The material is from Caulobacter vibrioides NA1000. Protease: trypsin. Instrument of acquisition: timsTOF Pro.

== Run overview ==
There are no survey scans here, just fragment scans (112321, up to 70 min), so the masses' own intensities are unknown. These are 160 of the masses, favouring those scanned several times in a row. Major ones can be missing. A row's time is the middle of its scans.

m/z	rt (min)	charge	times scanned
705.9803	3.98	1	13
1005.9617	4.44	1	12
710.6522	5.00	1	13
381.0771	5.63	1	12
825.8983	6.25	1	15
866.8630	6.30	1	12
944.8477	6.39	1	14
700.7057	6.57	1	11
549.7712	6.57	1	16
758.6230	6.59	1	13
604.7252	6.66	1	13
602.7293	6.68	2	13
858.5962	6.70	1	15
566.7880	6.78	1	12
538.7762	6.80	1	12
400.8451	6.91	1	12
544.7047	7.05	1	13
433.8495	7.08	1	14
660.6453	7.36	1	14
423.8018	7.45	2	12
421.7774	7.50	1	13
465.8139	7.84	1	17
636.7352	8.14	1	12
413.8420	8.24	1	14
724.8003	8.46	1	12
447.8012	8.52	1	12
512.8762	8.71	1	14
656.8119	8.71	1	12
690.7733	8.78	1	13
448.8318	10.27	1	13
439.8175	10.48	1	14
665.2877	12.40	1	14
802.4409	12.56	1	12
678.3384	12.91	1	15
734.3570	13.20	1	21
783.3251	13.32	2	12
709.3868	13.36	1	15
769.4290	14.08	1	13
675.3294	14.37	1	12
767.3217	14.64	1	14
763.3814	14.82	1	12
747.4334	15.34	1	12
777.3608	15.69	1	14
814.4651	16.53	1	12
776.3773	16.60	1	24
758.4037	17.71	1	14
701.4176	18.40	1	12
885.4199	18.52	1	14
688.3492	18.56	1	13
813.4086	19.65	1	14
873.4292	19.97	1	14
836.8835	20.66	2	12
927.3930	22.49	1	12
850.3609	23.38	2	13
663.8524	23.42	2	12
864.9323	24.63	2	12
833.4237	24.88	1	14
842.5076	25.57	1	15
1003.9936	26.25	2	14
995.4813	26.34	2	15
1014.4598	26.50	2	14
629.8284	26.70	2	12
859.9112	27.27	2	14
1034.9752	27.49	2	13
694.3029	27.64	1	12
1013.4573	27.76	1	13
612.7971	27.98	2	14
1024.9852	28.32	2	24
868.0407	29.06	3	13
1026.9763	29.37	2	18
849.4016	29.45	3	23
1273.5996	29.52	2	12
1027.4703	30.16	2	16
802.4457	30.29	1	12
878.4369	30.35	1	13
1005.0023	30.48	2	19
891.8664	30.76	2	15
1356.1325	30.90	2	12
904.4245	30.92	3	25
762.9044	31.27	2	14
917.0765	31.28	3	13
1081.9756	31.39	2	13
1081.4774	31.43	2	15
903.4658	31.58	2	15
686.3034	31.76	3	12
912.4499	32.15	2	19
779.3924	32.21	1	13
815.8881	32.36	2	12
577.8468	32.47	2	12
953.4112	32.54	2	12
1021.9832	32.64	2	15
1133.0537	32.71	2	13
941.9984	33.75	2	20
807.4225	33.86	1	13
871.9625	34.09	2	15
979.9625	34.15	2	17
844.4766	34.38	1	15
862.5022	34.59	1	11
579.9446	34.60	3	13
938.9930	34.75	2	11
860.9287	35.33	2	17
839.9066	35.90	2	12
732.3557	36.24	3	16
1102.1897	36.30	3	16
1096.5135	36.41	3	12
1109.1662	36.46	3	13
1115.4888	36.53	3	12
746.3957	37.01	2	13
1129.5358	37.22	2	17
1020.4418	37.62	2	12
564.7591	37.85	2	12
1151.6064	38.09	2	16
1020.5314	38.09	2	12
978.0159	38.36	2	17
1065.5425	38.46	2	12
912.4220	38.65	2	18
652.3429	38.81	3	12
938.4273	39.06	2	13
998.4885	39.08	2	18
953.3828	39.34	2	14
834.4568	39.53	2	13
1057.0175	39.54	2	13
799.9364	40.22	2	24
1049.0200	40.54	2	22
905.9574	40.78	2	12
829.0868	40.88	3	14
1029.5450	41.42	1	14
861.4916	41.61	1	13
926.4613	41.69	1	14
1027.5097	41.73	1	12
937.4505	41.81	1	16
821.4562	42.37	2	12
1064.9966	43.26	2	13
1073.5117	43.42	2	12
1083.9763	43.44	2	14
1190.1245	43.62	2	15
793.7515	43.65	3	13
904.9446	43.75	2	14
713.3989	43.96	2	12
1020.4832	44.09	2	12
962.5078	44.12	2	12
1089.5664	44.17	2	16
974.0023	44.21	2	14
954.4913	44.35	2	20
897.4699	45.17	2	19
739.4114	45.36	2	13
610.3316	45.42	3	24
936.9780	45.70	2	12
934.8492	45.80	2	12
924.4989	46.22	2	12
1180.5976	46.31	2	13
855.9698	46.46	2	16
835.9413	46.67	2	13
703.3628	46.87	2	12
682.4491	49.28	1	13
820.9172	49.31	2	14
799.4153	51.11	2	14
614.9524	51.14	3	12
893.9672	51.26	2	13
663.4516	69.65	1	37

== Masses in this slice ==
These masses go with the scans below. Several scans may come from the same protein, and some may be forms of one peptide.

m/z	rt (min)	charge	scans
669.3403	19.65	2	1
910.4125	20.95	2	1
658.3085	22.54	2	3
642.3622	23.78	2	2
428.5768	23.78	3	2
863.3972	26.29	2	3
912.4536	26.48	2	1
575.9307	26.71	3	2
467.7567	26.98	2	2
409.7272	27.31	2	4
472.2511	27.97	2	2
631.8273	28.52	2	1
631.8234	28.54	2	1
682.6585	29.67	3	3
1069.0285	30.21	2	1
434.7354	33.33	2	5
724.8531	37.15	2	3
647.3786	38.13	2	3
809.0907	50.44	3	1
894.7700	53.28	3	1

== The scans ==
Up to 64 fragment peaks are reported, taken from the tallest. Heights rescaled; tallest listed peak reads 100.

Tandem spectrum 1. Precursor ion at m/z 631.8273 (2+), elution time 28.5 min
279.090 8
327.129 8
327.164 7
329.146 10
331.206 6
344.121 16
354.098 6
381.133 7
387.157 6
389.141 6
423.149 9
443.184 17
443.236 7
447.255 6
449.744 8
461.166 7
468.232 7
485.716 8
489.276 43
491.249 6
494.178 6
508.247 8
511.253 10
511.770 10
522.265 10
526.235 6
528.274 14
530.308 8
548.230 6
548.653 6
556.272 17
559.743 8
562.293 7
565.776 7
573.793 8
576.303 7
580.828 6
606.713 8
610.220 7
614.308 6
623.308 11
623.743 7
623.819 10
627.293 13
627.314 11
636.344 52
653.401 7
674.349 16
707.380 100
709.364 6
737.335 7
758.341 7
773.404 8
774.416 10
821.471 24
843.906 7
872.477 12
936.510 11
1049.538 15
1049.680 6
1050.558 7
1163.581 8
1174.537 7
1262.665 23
Assignments: 331.206 (y3 +GVR), 489.276 (y5 +TG), 636.344 (y6 +F), 707.380 (y7 +A), 1049.538 (y10 +DNL), 1163.581 (y11 +N), 329.146 (b3 +VND), 443.184 (b4 +N), 556.272 (b5 +L), 627.314 (b6 +A), 528.274 (a5), 623.308 (prec-NH3²⁺), 344.121 (NDN internal)
Potential peptides: {"VNDNLAFTGGVR": "very high"}

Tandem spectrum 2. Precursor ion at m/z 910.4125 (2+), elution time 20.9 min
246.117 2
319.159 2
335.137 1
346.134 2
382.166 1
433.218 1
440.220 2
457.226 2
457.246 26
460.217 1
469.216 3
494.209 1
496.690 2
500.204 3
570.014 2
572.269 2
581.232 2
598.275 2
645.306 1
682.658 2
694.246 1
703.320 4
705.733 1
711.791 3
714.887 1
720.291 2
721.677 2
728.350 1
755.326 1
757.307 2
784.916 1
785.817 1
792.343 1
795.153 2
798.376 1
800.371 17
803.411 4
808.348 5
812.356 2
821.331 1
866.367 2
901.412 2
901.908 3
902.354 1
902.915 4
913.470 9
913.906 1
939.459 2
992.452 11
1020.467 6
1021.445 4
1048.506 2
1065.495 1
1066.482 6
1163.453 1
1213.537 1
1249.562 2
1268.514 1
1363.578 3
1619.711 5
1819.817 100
Assignments: 457.246 (y4), 572.269 (y5 +D), 703.320 (y6 +M), 800.371 (y7 +P), 469.216 (y8²⁺ +H), 1065.495 (y10 +AG), 1619.711 (y15), 755.326 (b7), 1020.467 (b10 +AGH), 1363.578 (b13 +PMD), 440.220 (y4-NH3), 460.217 (b4-H2O), 808.348 (b8-H2O), 866.367 (b9-NH3), 992.452 (a10), 901.412 (prec-H2O²⁺), 901.908 (prec-NH3²⁺), 1819.817 (prec), 335.137 (YNG internal)
Potential peptides: {"VTYNGGYAGHPMDPNAR": "high"}

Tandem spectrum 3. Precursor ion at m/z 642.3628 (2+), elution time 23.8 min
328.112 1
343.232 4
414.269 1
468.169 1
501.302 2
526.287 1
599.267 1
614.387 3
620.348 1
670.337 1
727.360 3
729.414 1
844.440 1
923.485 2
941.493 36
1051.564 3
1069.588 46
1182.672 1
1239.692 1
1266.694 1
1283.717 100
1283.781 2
Assignments: 414.269 (y4), 501.302 (y5 +S), 614.387 (y6 +I), 729.414 (y7 +D), 844.440 (y8 +D), 1069.588 (y10 +KP), 1182.672 (y11 +I), 343.232 (b3 +TIK), 670.337 (b6 +PDD), 941.493 (b9 +ISA), 526.287 (y10-H2O²⁺), 923.485 (b9-H2O), 1283.717 (prec), 328.112 (PDD internal), 599.267 (PDDISA internal)
Potential peptides: {"TIKPDDISAPVK": "very high"}

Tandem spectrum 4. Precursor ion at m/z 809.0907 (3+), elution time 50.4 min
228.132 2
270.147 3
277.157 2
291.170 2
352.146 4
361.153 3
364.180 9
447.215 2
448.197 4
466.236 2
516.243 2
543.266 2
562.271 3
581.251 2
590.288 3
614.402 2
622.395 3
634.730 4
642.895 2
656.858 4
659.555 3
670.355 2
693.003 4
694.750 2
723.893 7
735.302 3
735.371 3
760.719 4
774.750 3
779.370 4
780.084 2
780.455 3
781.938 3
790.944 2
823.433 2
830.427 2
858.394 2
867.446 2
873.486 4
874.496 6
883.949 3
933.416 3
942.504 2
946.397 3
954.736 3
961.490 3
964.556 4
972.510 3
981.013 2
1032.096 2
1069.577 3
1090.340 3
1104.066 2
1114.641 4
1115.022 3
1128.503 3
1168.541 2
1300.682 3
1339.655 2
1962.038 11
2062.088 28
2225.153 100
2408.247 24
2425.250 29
Assignments: 1069.577 (y10), 723.893 (y13²⁺ +YTI), 873.486 (y15²⁺ +WL), 981.013 (y17²⁺ +NT), 2062.088 (y18 +T), 2225.153 (y19 +Y), 780.084 (y20³⁺ +L), 364.180 (b3 +SLY), 972.510 (y17-NH3²⁺), 1104.066 (y19-H2O²⁺), 447.215 (b4-H2O), 961.490 (b8-H2O), 1339.655 (b11-NH3), 2425.250 (prec)
Potential peptides: {"SLYTNTWLYTIKPDDISAPVK": "high"}

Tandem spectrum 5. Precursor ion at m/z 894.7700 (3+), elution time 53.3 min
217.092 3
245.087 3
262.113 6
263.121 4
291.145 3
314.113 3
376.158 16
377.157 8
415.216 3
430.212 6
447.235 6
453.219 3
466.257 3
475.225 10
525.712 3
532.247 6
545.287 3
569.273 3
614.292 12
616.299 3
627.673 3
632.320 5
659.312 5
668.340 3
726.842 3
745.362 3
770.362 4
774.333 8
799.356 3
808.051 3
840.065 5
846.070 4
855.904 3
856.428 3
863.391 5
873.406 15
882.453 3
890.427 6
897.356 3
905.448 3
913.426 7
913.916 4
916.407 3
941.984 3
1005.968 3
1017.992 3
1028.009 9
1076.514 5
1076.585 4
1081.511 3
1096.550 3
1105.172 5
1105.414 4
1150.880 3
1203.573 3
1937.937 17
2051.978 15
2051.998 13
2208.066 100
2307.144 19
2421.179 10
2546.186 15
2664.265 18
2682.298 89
Assignments: 659.312 (y6), 774.333 (y7 +D), 873.406 (y8 +V), 726.842 (y13²⁺), 770.362 (y14²⁺ +S), 863.391 (y15²⁺ +W), 1937.937 (y17 +LV), 2051.978 (y18 +N), 2208.066 (y20 +GV), 2307.144 (y21 +V), 262.113 (b2 +FN), 376.158 (b3 +N), 475.225 (b4 +V), 532.247 (b5 +G), 745.362 (b7 +VN), 855.904 (b15²⁺), 905.448 (b16²⁺ +V), 2421.179 (b22), 1017.992 (y18-NH3²⁺), 614.292 (b6-NH3), 447.235 (a4), 2682.298 (prec)
Potential peptides: {"FNNVGVNLVWSHLDDVVDDNPASR": "very high"}

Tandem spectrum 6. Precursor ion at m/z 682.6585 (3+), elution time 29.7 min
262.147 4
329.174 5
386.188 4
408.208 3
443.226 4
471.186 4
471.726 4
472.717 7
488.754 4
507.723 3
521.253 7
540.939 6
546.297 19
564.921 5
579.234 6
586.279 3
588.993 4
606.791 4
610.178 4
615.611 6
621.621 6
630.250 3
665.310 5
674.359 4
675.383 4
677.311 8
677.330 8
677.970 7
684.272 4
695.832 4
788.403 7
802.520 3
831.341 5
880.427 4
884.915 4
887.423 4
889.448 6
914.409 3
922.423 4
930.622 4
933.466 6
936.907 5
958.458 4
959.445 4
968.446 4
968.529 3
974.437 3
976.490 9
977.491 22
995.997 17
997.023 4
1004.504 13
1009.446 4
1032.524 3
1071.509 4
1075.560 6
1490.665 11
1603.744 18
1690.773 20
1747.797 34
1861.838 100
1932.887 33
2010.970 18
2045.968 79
Assignments: 262.147 (y2 +SR), 546.297 (y5 +NVA), 674.359 (y6 +Q), 788.403 (y7 +N), 889.448 (y8 +T), 976.490 (y9 +S), 488.754 (y9²⁺), 1075.560 (y10 +V), 1490.665 (y13 +D[Cation:K]YV), 1603.744 (y14 +I), 1690.773 (y15 +S), 1747.797 (y16 +G), 1861.838 (y17 +N), 1932.887 (y18 +A), 443.226 (b5), 329.174 (y6-NH3²⁺), 386.188 (y7-NH3²⁺), 958.458 (y9-H2O), 959.445 (y9-NH3), 922.423 (y17-H2O²⁺), 2045.968 (prec)
Potential peptides: {"LANGSIDYVVSTNQNVASR with a potassium ion in place of a proton (+37.956 Da); the site is not settled": "high"}

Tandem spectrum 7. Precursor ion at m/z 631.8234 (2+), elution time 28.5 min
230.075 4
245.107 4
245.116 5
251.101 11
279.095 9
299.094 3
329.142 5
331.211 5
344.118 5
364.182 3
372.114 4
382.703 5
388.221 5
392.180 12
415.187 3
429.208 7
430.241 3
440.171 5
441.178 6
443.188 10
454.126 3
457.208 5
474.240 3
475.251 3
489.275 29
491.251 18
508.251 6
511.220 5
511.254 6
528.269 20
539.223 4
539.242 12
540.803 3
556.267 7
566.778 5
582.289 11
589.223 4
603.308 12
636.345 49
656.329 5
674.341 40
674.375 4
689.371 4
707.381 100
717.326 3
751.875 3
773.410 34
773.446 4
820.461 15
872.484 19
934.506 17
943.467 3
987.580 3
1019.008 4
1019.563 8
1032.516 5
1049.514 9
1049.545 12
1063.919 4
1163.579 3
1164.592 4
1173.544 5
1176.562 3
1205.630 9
The same precursor as scan 1 and at about the same time. The peaks in common include that scan's b4, b5, y3, y5, y6, y7, y10 and y11.
Assignments: 331.211 (y3 +GVR), 489.275 (y5 +TG), 636.345 (y6 +F), 707.381 (y7 +A), 820.461 (y8 +L), 934.506 (y9 +N), 1049.545 (y10 +D), 1163.579 (y11 +N), 582.289 (y11²⁺), 329.142 (b3 +VND), 443.188 (b4 +N), 556.267 (b5 +L), 689.371 (y7-H2O), 1032.516 (y10-NH3), 539.242 (b5-NH3), 230.075 (ND internal), 344.118 (NDN internal), 1164.592 (y11 13C)
Potential peptides: {"VNDNLAFTGGVR": "very high"}

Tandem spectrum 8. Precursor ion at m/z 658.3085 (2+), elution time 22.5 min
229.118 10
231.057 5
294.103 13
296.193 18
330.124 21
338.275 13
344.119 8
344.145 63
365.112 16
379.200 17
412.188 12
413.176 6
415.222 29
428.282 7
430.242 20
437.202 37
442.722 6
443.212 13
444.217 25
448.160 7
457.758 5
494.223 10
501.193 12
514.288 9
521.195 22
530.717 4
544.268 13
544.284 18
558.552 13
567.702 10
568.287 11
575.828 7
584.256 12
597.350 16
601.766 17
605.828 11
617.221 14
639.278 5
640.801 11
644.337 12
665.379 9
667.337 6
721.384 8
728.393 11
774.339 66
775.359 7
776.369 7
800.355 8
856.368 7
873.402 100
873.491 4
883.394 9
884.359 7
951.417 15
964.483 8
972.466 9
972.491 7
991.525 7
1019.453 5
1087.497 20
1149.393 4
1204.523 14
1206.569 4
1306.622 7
Assignments: 430.242 (y4), 544.284 (y5 +N), 774.339 (y7 +DD), 873.402 (y8 +V), 437.202 (y8²⁺), 972.466 (y9 +V), 1087.497 (y10 +D), 601.766 (y11²⁺ +D), 229.118 (b2 +LD), 344.145 (b3 +D), 443.212 (b4 +V), 856.368 (y8-NH3)
Potential peptides: {"LDDVVDDNPASR": "very high"}

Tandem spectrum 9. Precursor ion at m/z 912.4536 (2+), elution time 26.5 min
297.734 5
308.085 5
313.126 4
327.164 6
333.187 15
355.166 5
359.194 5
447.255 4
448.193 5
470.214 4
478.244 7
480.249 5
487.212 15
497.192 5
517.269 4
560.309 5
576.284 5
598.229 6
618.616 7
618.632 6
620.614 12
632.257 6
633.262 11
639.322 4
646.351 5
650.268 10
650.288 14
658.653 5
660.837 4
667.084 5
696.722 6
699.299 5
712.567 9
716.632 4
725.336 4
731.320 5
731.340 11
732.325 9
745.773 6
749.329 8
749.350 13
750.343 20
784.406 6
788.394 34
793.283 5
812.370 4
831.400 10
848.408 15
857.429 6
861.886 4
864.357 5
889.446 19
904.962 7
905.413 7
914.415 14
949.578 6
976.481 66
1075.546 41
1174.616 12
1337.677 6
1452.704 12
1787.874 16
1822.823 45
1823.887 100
Relative to scan 6, this peptide measures about 222.06 Da lighter. Shared peaks include that scan's y7, y8, y9 and y10.
Assignments: 333.187 (y3 +ASR), 788.394 (y7), 889.446 (y8 +T), 976.481 (y9 +S), 1075.546 (y10 +V), 1174.616 (y11 +V), 1337.677 (y12 +Y), 1452.704 (y13 +D), 487.212 (b5), 749.350 (b7 +YV), 848.408 (b8 +V), 660.837 (y12-NH3²⁺), 355.166 (b4-NH3), 632.257 (b6-H2O), 731.340 (b7-H2O), 732.325 (b7-NH3), 1823.887 (prec)
Potential peptides: {"NGSIDYVVSTNQNVASR": "high"}

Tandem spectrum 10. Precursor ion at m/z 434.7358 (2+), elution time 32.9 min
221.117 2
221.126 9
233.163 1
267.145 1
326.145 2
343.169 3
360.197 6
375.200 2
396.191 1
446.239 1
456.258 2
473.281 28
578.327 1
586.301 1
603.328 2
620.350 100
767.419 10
Assignments: 360.197 (y3 +NAR), 473.281 (y4 +L), 620.350 (y5 +F), 767.419 (y6 +F), 396.191 (b3 +TFF), 343.169 (y3-NH3), 456.258 (y4-NH3), 603.328 (y5-NH3), 221.126 (a2), 375.200 (FLN internal), 446.239 (FLNA internal)
Potential peptides: {"TFFLNAR": "very high"}

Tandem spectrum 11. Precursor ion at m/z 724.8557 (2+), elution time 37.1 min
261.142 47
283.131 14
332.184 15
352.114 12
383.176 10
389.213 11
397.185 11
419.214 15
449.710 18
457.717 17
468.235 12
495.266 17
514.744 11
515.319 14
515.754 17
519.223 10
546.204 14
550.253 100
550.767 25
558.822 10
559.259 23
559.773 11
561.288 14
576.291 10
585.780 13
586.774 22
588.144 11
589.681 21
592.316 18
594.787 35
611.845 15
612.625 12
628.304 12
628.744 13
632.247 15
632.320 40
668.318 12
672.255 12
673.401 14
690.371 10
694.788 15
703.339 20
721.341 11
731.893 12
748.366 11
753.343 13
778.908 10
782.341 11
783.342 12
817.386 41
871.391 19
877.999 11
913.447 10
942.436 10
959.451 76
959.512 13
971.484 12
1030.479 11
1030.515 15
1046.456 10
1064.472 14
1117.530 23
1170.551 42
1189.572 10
Assignments: 261.142 (y2 +LE), 332.184 (y3 +A), 419.214 (y4 +S), 561.288 (y6 +AA), 632.320 (y7 +A), 389.213 (b3 +LQF), 703.339 (b6 +DQA), 817.386 (b7 +N), 959.451 (b9 +AA), 1030.479 (b10 +A), 1117.530 (b11 +S), 871.391 (b8-NH3), 942.436 (b9-NH3), 1170.551 (b12-H2O)
Potential peptides: {"LQFDQANAAASALE": "very high"}

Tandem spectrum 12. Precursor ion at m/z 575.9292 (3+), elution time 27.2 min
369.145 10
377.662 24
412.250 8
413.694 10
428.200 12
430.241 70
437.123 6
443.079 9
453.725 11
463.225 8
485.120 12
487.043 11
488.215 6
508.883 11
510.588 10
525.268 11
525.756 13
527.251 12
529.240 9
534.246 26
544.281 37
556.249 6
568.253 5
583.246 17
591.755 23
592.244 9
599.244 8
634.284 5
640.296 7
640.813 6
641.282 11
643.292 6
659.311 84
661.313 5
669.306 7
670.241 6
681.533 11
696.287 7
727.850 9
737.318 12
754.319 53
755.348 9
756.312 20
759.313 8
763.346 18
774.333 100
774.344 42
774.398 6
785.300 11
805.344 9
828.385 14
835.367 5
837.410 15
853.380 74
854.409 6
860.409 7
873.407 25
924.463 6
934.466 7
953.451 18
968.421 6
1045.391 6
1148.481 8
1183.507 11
Against scan 8, the neutral mass is about 410.16 Da heavier. Recurring here: scan 8's y4, y5, y7 and y8. Shifted by that mass: scan 8's b3 to 754.319 (b6 here), b4 to 853.380 (b7 here).
Assignments: 430.241 (y4), 544.281 (y5 +N), 659.311 (y6 +D), 774.333 (y7 +D), 873.407 (y8 +V), 754.319 (b6), 377.662 (b6²⁺), 853.380 (b7 +V), 534.246 (b9²⁺ +VD), 591.755 (b10²⁺ +D), 527.251 (y5-NH3), 756.312 (y7-H2O), 428.200 (y8-H2O²⁺), 835.367 (b7-H2O)
Potential peptides: {"WSHLDDVVDDNPASR": "high"}

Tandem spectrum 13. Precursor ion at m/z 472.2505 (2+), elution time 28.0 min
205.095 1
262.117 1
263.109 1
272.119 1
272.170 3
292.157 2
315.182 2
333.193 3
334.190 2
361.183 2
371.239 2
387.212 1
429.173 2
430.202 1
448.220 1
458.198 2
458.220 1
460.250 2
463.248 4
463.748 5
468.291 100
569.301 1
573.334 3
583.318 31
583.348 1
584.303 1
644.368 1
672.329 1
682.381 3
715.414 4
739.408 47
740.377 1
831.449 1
Assignments: 272.170 (y2 +PR), 371.239 (y3 +V), 468.291 (y4 +P), 583.318 (y5 +N[Deamidated]), 292.157 (y5²⁺), 682.381 (y6 +V), 739.408 (y7 +G), 205.095 (b2 +GF), 262.117 (b3 +G), 361.183 (b4 +V), 672.329 (b7 +N[Deamidated]PV), 458.198 (b5-H2O), 333.193 (a4), 463.248 (prec-H2O²⁺)
Potential peptides: {"GFGVN[Deamidated]PVPR": "very high"}

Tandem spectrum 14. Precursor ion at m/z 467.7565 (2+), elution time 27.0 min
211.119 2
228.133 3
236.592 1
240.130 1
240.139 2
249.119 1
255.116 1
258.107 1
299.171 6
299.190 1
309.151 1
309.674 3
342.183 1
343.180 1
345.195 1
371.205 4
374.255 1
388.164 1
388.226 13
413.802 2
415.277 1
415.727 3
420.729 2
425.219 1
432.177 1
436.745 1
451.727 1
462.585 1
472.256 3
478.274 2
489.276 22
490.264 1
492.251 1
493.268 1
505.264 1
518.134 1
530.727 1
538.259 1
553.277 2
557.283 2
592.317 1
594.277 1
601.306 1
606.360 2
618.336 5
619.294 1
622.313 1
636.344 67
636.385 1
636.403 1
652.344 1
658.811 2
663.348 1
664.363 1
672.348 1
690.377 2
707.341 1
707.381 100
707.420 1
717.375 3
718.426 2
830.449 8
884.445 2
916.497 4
Relative to scan 7, this peptide measures about 328.13 Da lighter. Recurring here: that scan's y5, y6 and y7. Shifted by that mass: that scan's b5 to 228.133 (b2 here).
Assignments: 388.226 (y4), 489.276 (y5 +T), 636.344 (y6 +F), 707.381 (y7 +A), 228.133 (b2 +NL), 299.171 (b3 +A), 371.205 (y4-NH3), 618.336 (y6-H2O), 309.674 (y6-H2O²⁺)
Potential peptides: {"NLAFTGGVR": "very high"}

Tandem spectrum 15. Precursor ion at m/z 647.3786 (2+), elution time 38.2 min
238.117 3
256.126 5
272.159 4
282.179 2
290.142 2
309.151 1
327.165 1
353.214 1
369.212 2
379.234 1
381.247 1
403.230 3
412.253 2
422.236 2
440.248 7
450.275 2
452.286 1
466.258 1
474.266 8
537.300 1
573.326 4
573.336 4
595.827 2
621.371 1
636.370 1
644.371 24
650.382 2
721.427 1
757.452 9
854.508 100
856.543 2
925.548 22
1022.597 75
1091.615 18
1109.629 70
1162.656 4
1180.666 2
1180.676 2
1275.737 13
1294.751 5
Assignments: 290.142 (y2 +DR), 403.230 (y3 +I), 474.266 (y4 +A), 573.336 (y5 +V), 644.371 (y6 +A), 757.452 (y7 +I), 379.234 (y7²⁺), 854.508 (y8 +P), 925.548 (y9 +A), 1022.597 (y10 +P), 1109.629 (y11 +S), 1180.666 (y12 +A), 272.159 (b3 +LAS), 369.212 (b4 +P), 440.248 (b5 +A), 537.300 (b6 +P), 650.382 (b7 +I), 721.427 (b8 +A), 1091.615 (y11-H2O), 1162.656 (y12-H2O), 422.236 (b5-H2O), 412.253 (a5), 238.117 (ASP-H2O internal), 256.126 (ASP internal), 282.179 (API internal), 327.165 (ASPA internal), 381.247 (PIAV internal), 452.286 (PIAVA internal)
Potential peptides: {"LASPAPIAVAIDR": "very high"}

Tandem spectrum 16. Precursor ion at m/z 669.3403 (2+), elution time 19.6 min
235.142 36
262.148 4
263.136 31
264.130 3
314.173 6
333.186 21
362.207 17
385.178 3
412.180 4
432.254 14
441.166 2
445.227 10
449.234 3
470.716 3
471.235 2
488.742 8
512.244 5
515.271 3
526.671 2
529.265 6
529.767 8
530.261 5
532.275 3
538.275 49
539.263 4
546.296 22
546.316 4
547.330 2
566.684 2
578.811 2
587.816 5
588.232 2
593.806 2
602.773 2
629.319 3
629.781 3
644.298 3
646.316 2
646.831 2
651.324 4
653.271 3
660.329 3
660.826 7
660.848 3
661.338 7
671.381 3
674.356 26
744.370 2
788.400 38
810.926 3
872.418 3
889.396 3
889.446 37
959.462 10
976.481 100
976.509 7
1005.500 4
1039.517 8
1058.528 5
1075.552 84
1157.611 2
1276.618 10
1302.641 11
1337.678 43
Against scan 9, this peptide measures about 486.23 Da lighter. Recurring here: that scan's y3, y7, y8, y9 and y10.
Assignments: 262.148 (y2 +SR), 333.186 (y3 +A), 432.254 (y4 +V), 546.296 (y5 +N), 674.356 (y6 +Q), 788.400 (y7 +N), 889.446 (y8 +T), 445.227 (y8²⁺), 976.481 (y9 +S), 488.742 (y9²⁺), 1075.552 (y10 +V), 538.275 (y10²⁺), 587.816 (y11²⁺ +V), 263.136 (b2 +YV), 362.207 (b3 +V), 449.234 (b4 +S), 1005.500 (b9), 529.265 (y5-NH3), 872.418 (y8-NH3), 959.462 (y9-NH3), 529.767 (y10-NH3²⁺), 1157.611 (y11-NH3), 578.811 (y11-H2O²⁺), 532.275 (b5-H2O), 646.316 (b6-H2O), 889.396 (b8-NH3), 1058.528 (b10-H2O), 235.142 (a2), 660.329 (prec-H2O²⁺), 660.826 (prec-NH3²⁺), 1337.678 (prec)
Potential peptides: {"YVVSTNQNVASR": "very high"}

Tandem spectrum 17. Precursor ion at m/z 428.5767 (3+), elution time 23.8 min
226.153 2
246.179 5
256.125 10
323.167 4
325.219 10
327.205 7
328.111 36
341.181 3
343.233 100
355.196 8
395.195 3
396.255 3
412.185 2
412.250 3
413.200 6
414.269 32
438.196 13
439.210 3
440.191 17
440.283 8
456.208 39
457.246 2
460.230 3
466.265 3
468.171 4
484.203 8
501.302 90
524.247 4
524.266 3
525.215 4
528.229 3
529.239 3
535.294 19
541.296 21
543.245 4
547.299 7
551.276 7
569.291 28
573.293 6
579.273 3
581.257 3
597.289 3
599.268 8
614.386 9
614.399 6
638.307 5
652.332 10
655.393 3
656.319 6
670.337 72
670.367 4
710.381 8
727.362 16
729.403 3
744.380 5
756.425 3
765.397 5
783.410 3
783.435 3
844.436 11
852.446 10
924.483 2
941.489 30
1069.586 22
The same neutral mass as scan 3, in a different charge state and at about the same time. Shared peaks include that scan's b6, b9, y4, y5, y6, y7, y8 and y10.
Assignments: 246.179 (y2 +VK), 414.269 (y4 +AP), 501.302 (y5 +S), 614.386 (y6 +I), 729.403 (y7 +D), 844.436 (y8 +D), 1069.586 (y10 +KP), 535.294 (y10²⁺), 343.233 (b3 +TIK), 440.283 (b4 +P), 670.337 (b6 +DD), 783.410 (b7 +I), 941.489 (b9 +SA), 325.219 (b3-H2O), 652.332 (b6-H2O), 765.397 (b7-H2O), 852.446 (b8-H2O), 226.153 (KP internal), 328.111 (PDD internal), 341.181 (KPD internal), 355.196 (SAPV internal), 456.208 (KPDD internal), 528.229 (PDDIS internal), 599.268 (PDDISA internal)
Potential peptides: {"TIKPDDISAPVK": "very high"}

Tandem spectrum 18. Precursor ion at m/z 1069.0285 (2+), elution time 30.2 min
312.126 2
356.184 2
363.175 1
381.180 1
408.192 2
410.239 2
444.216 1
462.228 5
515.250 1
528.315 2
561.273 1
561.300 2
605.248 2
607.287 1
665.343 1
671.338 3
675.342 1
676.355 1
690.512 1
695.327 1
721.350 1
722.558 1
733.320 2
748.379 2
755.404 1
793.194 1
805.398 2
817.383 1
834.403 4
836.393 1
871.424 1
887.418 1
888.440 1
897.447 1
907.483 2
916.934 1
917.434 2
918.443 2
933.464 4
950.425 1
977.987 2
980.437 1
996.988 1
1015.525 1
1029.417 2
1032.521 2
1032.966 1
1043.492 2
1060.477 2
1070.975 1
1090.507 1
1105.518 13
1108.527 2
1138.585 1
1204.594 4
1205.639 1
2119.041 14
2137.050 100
Assignments: 462.228 (y4), 561.300 (y5 +V), 675.342 (y6 +N), 917.434 (y8 +NQ), 1105.518 (y10 +ST), 1204.594 (y11 +V), 671.338 (b7), 834.403 (b8 +Y), 933.464 (b9 +V), 1032.521 (b10 +V), 444.216 (y4-H2O), 817.383 (b8-NH3), 1015.525 (b10-NH3), 2137.050 (prec), 918.443 (y8 13C)
Potential peptides: {"LANGSIDYVVSTNQNVASRE": "high"}

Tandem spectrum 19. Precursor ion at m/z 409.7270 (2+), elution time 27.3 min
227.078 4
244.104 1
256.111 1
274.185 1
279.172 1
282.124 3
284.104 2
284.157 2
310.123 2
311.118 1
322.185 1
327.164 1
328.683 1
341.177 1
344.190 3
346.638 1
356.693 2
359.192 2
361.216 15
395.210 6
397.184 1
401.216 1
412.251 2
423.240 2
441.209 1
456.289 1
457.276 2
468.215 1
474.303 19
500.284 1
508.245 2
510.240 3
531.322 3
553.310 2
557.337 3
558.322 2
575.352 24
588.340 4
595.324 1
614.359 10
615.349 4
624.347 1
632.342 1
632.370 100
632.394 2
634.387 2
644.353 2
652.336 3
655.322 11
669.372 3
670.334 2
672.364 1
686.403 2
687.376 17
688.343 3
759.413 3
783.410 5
Assignments: 274.185 (y2 +VR), 361.216 (y3 +S), 474.303 (y4 +L), 575.352 (y5 +T), 632.370 (y6 +G), 244.104 (b2 +WG), 644.353 (b6), 344.190 (y3-NH3), 456.289 (y4-H2O), 457.276 (y4-NH3), 557.337 (y5-H2O), 558.322 (y5-NH3), 279.172 (y5-H2O²⁺), 614.359 (y6-H2O), 615.349 (y6-NH3), 401.216 (prec-NH3²⁺), 359.192 (GTLS internal)
Potential peptides: {"WGTLSVR": "very high"}

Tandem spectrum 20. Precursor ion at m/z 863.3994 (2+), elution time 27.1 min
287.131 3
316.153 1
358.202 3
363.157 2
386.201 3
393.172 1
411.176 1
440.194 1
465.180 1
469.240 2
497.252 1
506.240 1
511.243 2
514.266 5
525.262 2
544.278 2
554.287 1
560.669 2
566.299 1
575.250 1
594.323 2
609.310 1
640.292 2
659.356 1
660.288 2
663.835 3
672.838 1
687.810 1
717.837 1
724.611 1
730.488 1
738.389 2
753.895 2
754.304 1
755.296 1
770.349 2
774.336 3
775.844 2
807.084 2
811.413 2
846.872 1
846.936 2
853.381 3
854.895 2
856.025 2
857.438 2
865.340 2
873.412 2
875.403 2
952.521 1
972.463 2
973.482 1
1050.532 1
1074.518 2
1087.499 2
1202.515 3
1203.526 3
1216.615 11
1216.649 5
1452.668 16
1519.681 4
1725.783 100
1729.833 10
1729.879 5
Same neutral mass as scan 12, in a different charge state and at about the same time. Shared peaks include scan 12's b6, b7, y5, y7 and y8.
Assignments: 544.278 (y5), 774.336 (y7 +DD), 873.412 (y8 +V), 972.463 (y9 +V), 1087.499 (y10 +D), 1202.515 (y11 +D), 1452.668 (y13 +HL), 770.349 (y14²⁺ +S), 411.176 (b3 +WSH), 754.304 (b6 +LDD), 853.381 (b7 +V), 717.837 (y13-H2O²⁺), 393.172 (b3-H2O), 854.895 (prec-NH3²⁺), 1725.783 (prec), 1203.526 (y11 13C)
Potential peptides: {"WSHLDDVVDDNPASR": "very high"}

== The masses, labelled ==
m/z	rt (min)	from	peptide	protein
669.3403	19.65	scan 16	YVVSTNQNVASR	TonB-dependent receptor (A0A0H3CBS1)
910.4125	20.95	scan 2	VTYNGGYAGHPMDPNAR	YceI-like domain protein (A0A0H3CB88)
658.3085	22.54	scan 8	LDDVVDDNPASR	TonB-dependent receptor (A0A0H3CBS1)
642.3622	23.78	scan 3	TIKPDDISAPVK	TonB-dependent receptor (A0A0H3CBS1)
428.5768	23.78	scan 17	TIKPDDISAPVK	TonB-dependent receptor (A0A0H3CBS1)
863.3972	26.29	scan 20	WSHLDDVVDDNPASR	TonB-dependent receptor (A0A0H3CBS1)
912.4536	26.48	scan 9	NGSIDYVVSTNQNVASR	TonB-dependent receptor (A0A0H3CBS1)
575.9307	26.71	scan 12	WSHLDDVVDDNPASR	TonB-dependent receptor (A0A0H3CBS1)
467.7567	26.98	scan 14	NLAFTGGVR	TonB-dependent receptor (A0A0H3CBS1)
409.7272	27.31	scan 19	WGTLSVR	TonB-dependent receptor (A0A0H3CBS1)
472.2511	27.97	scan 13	GFGVN[Deamidated]PVPR	TonB-dependent receptor (A0A0H3CBS1)
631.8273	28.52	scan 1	VNDNLAFTGGVR	TonB-dependent receptor (A0A0H3CBS1)
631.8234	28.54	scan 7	VNDNLAFTGGVR	TonB-dependent receptor (A0A0H3CBS1)
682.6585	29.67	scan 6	LANGSIDYVVSTNQNVASR with a potassium ion in place of a proton (+37.956 Da); the site is not settled	TonB-dependent receptor (A0A0H3CBS1)
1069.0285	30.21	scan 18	LANGSIDYVVSTNQNVASRE	TonB-dependent receptor (A0A0H3CBS1)
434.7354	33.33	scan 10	TFFLNAR	TonB-dependent receptor (A0A0H3CBS1)
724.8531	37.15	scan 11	LQFDQANAAASALE	YceI-like domain protein (A0A0H3CB88)
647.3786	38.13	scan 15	LASPAPIAVAIDR	Amino acid permease (A0A0H3C7N3)
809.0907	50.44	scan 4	SLYTNTWLYTIKPDDISAPVK	TonB-dependent receptor (A0A0H3CBS1)
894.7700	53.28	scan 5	FNNVGVNLVWSHLDDVVDDNPASR	TonB-dependent receptor (A0A0H3CBS1)

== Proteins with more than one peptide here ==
- Scans 1, 3, 4, 5, 6, 7, 8, 9, 10, 12, 13, 14, 16, 17, 18, 19 and 20: 14 peptides of TonB-dependent receptor (CCNA_02910, A0A0H3CBS1). These scans cover residues 787-806, 828-855, 866-874, 885-908, 928-939 and 970-976 of its 979 residues.
- Scans 2 and 11: 2 peptides of YceI-like domain protein (CCNA_02692, A0A0H3CB88). These scans cover residues 80-93 and 162-178 of its 230 residues.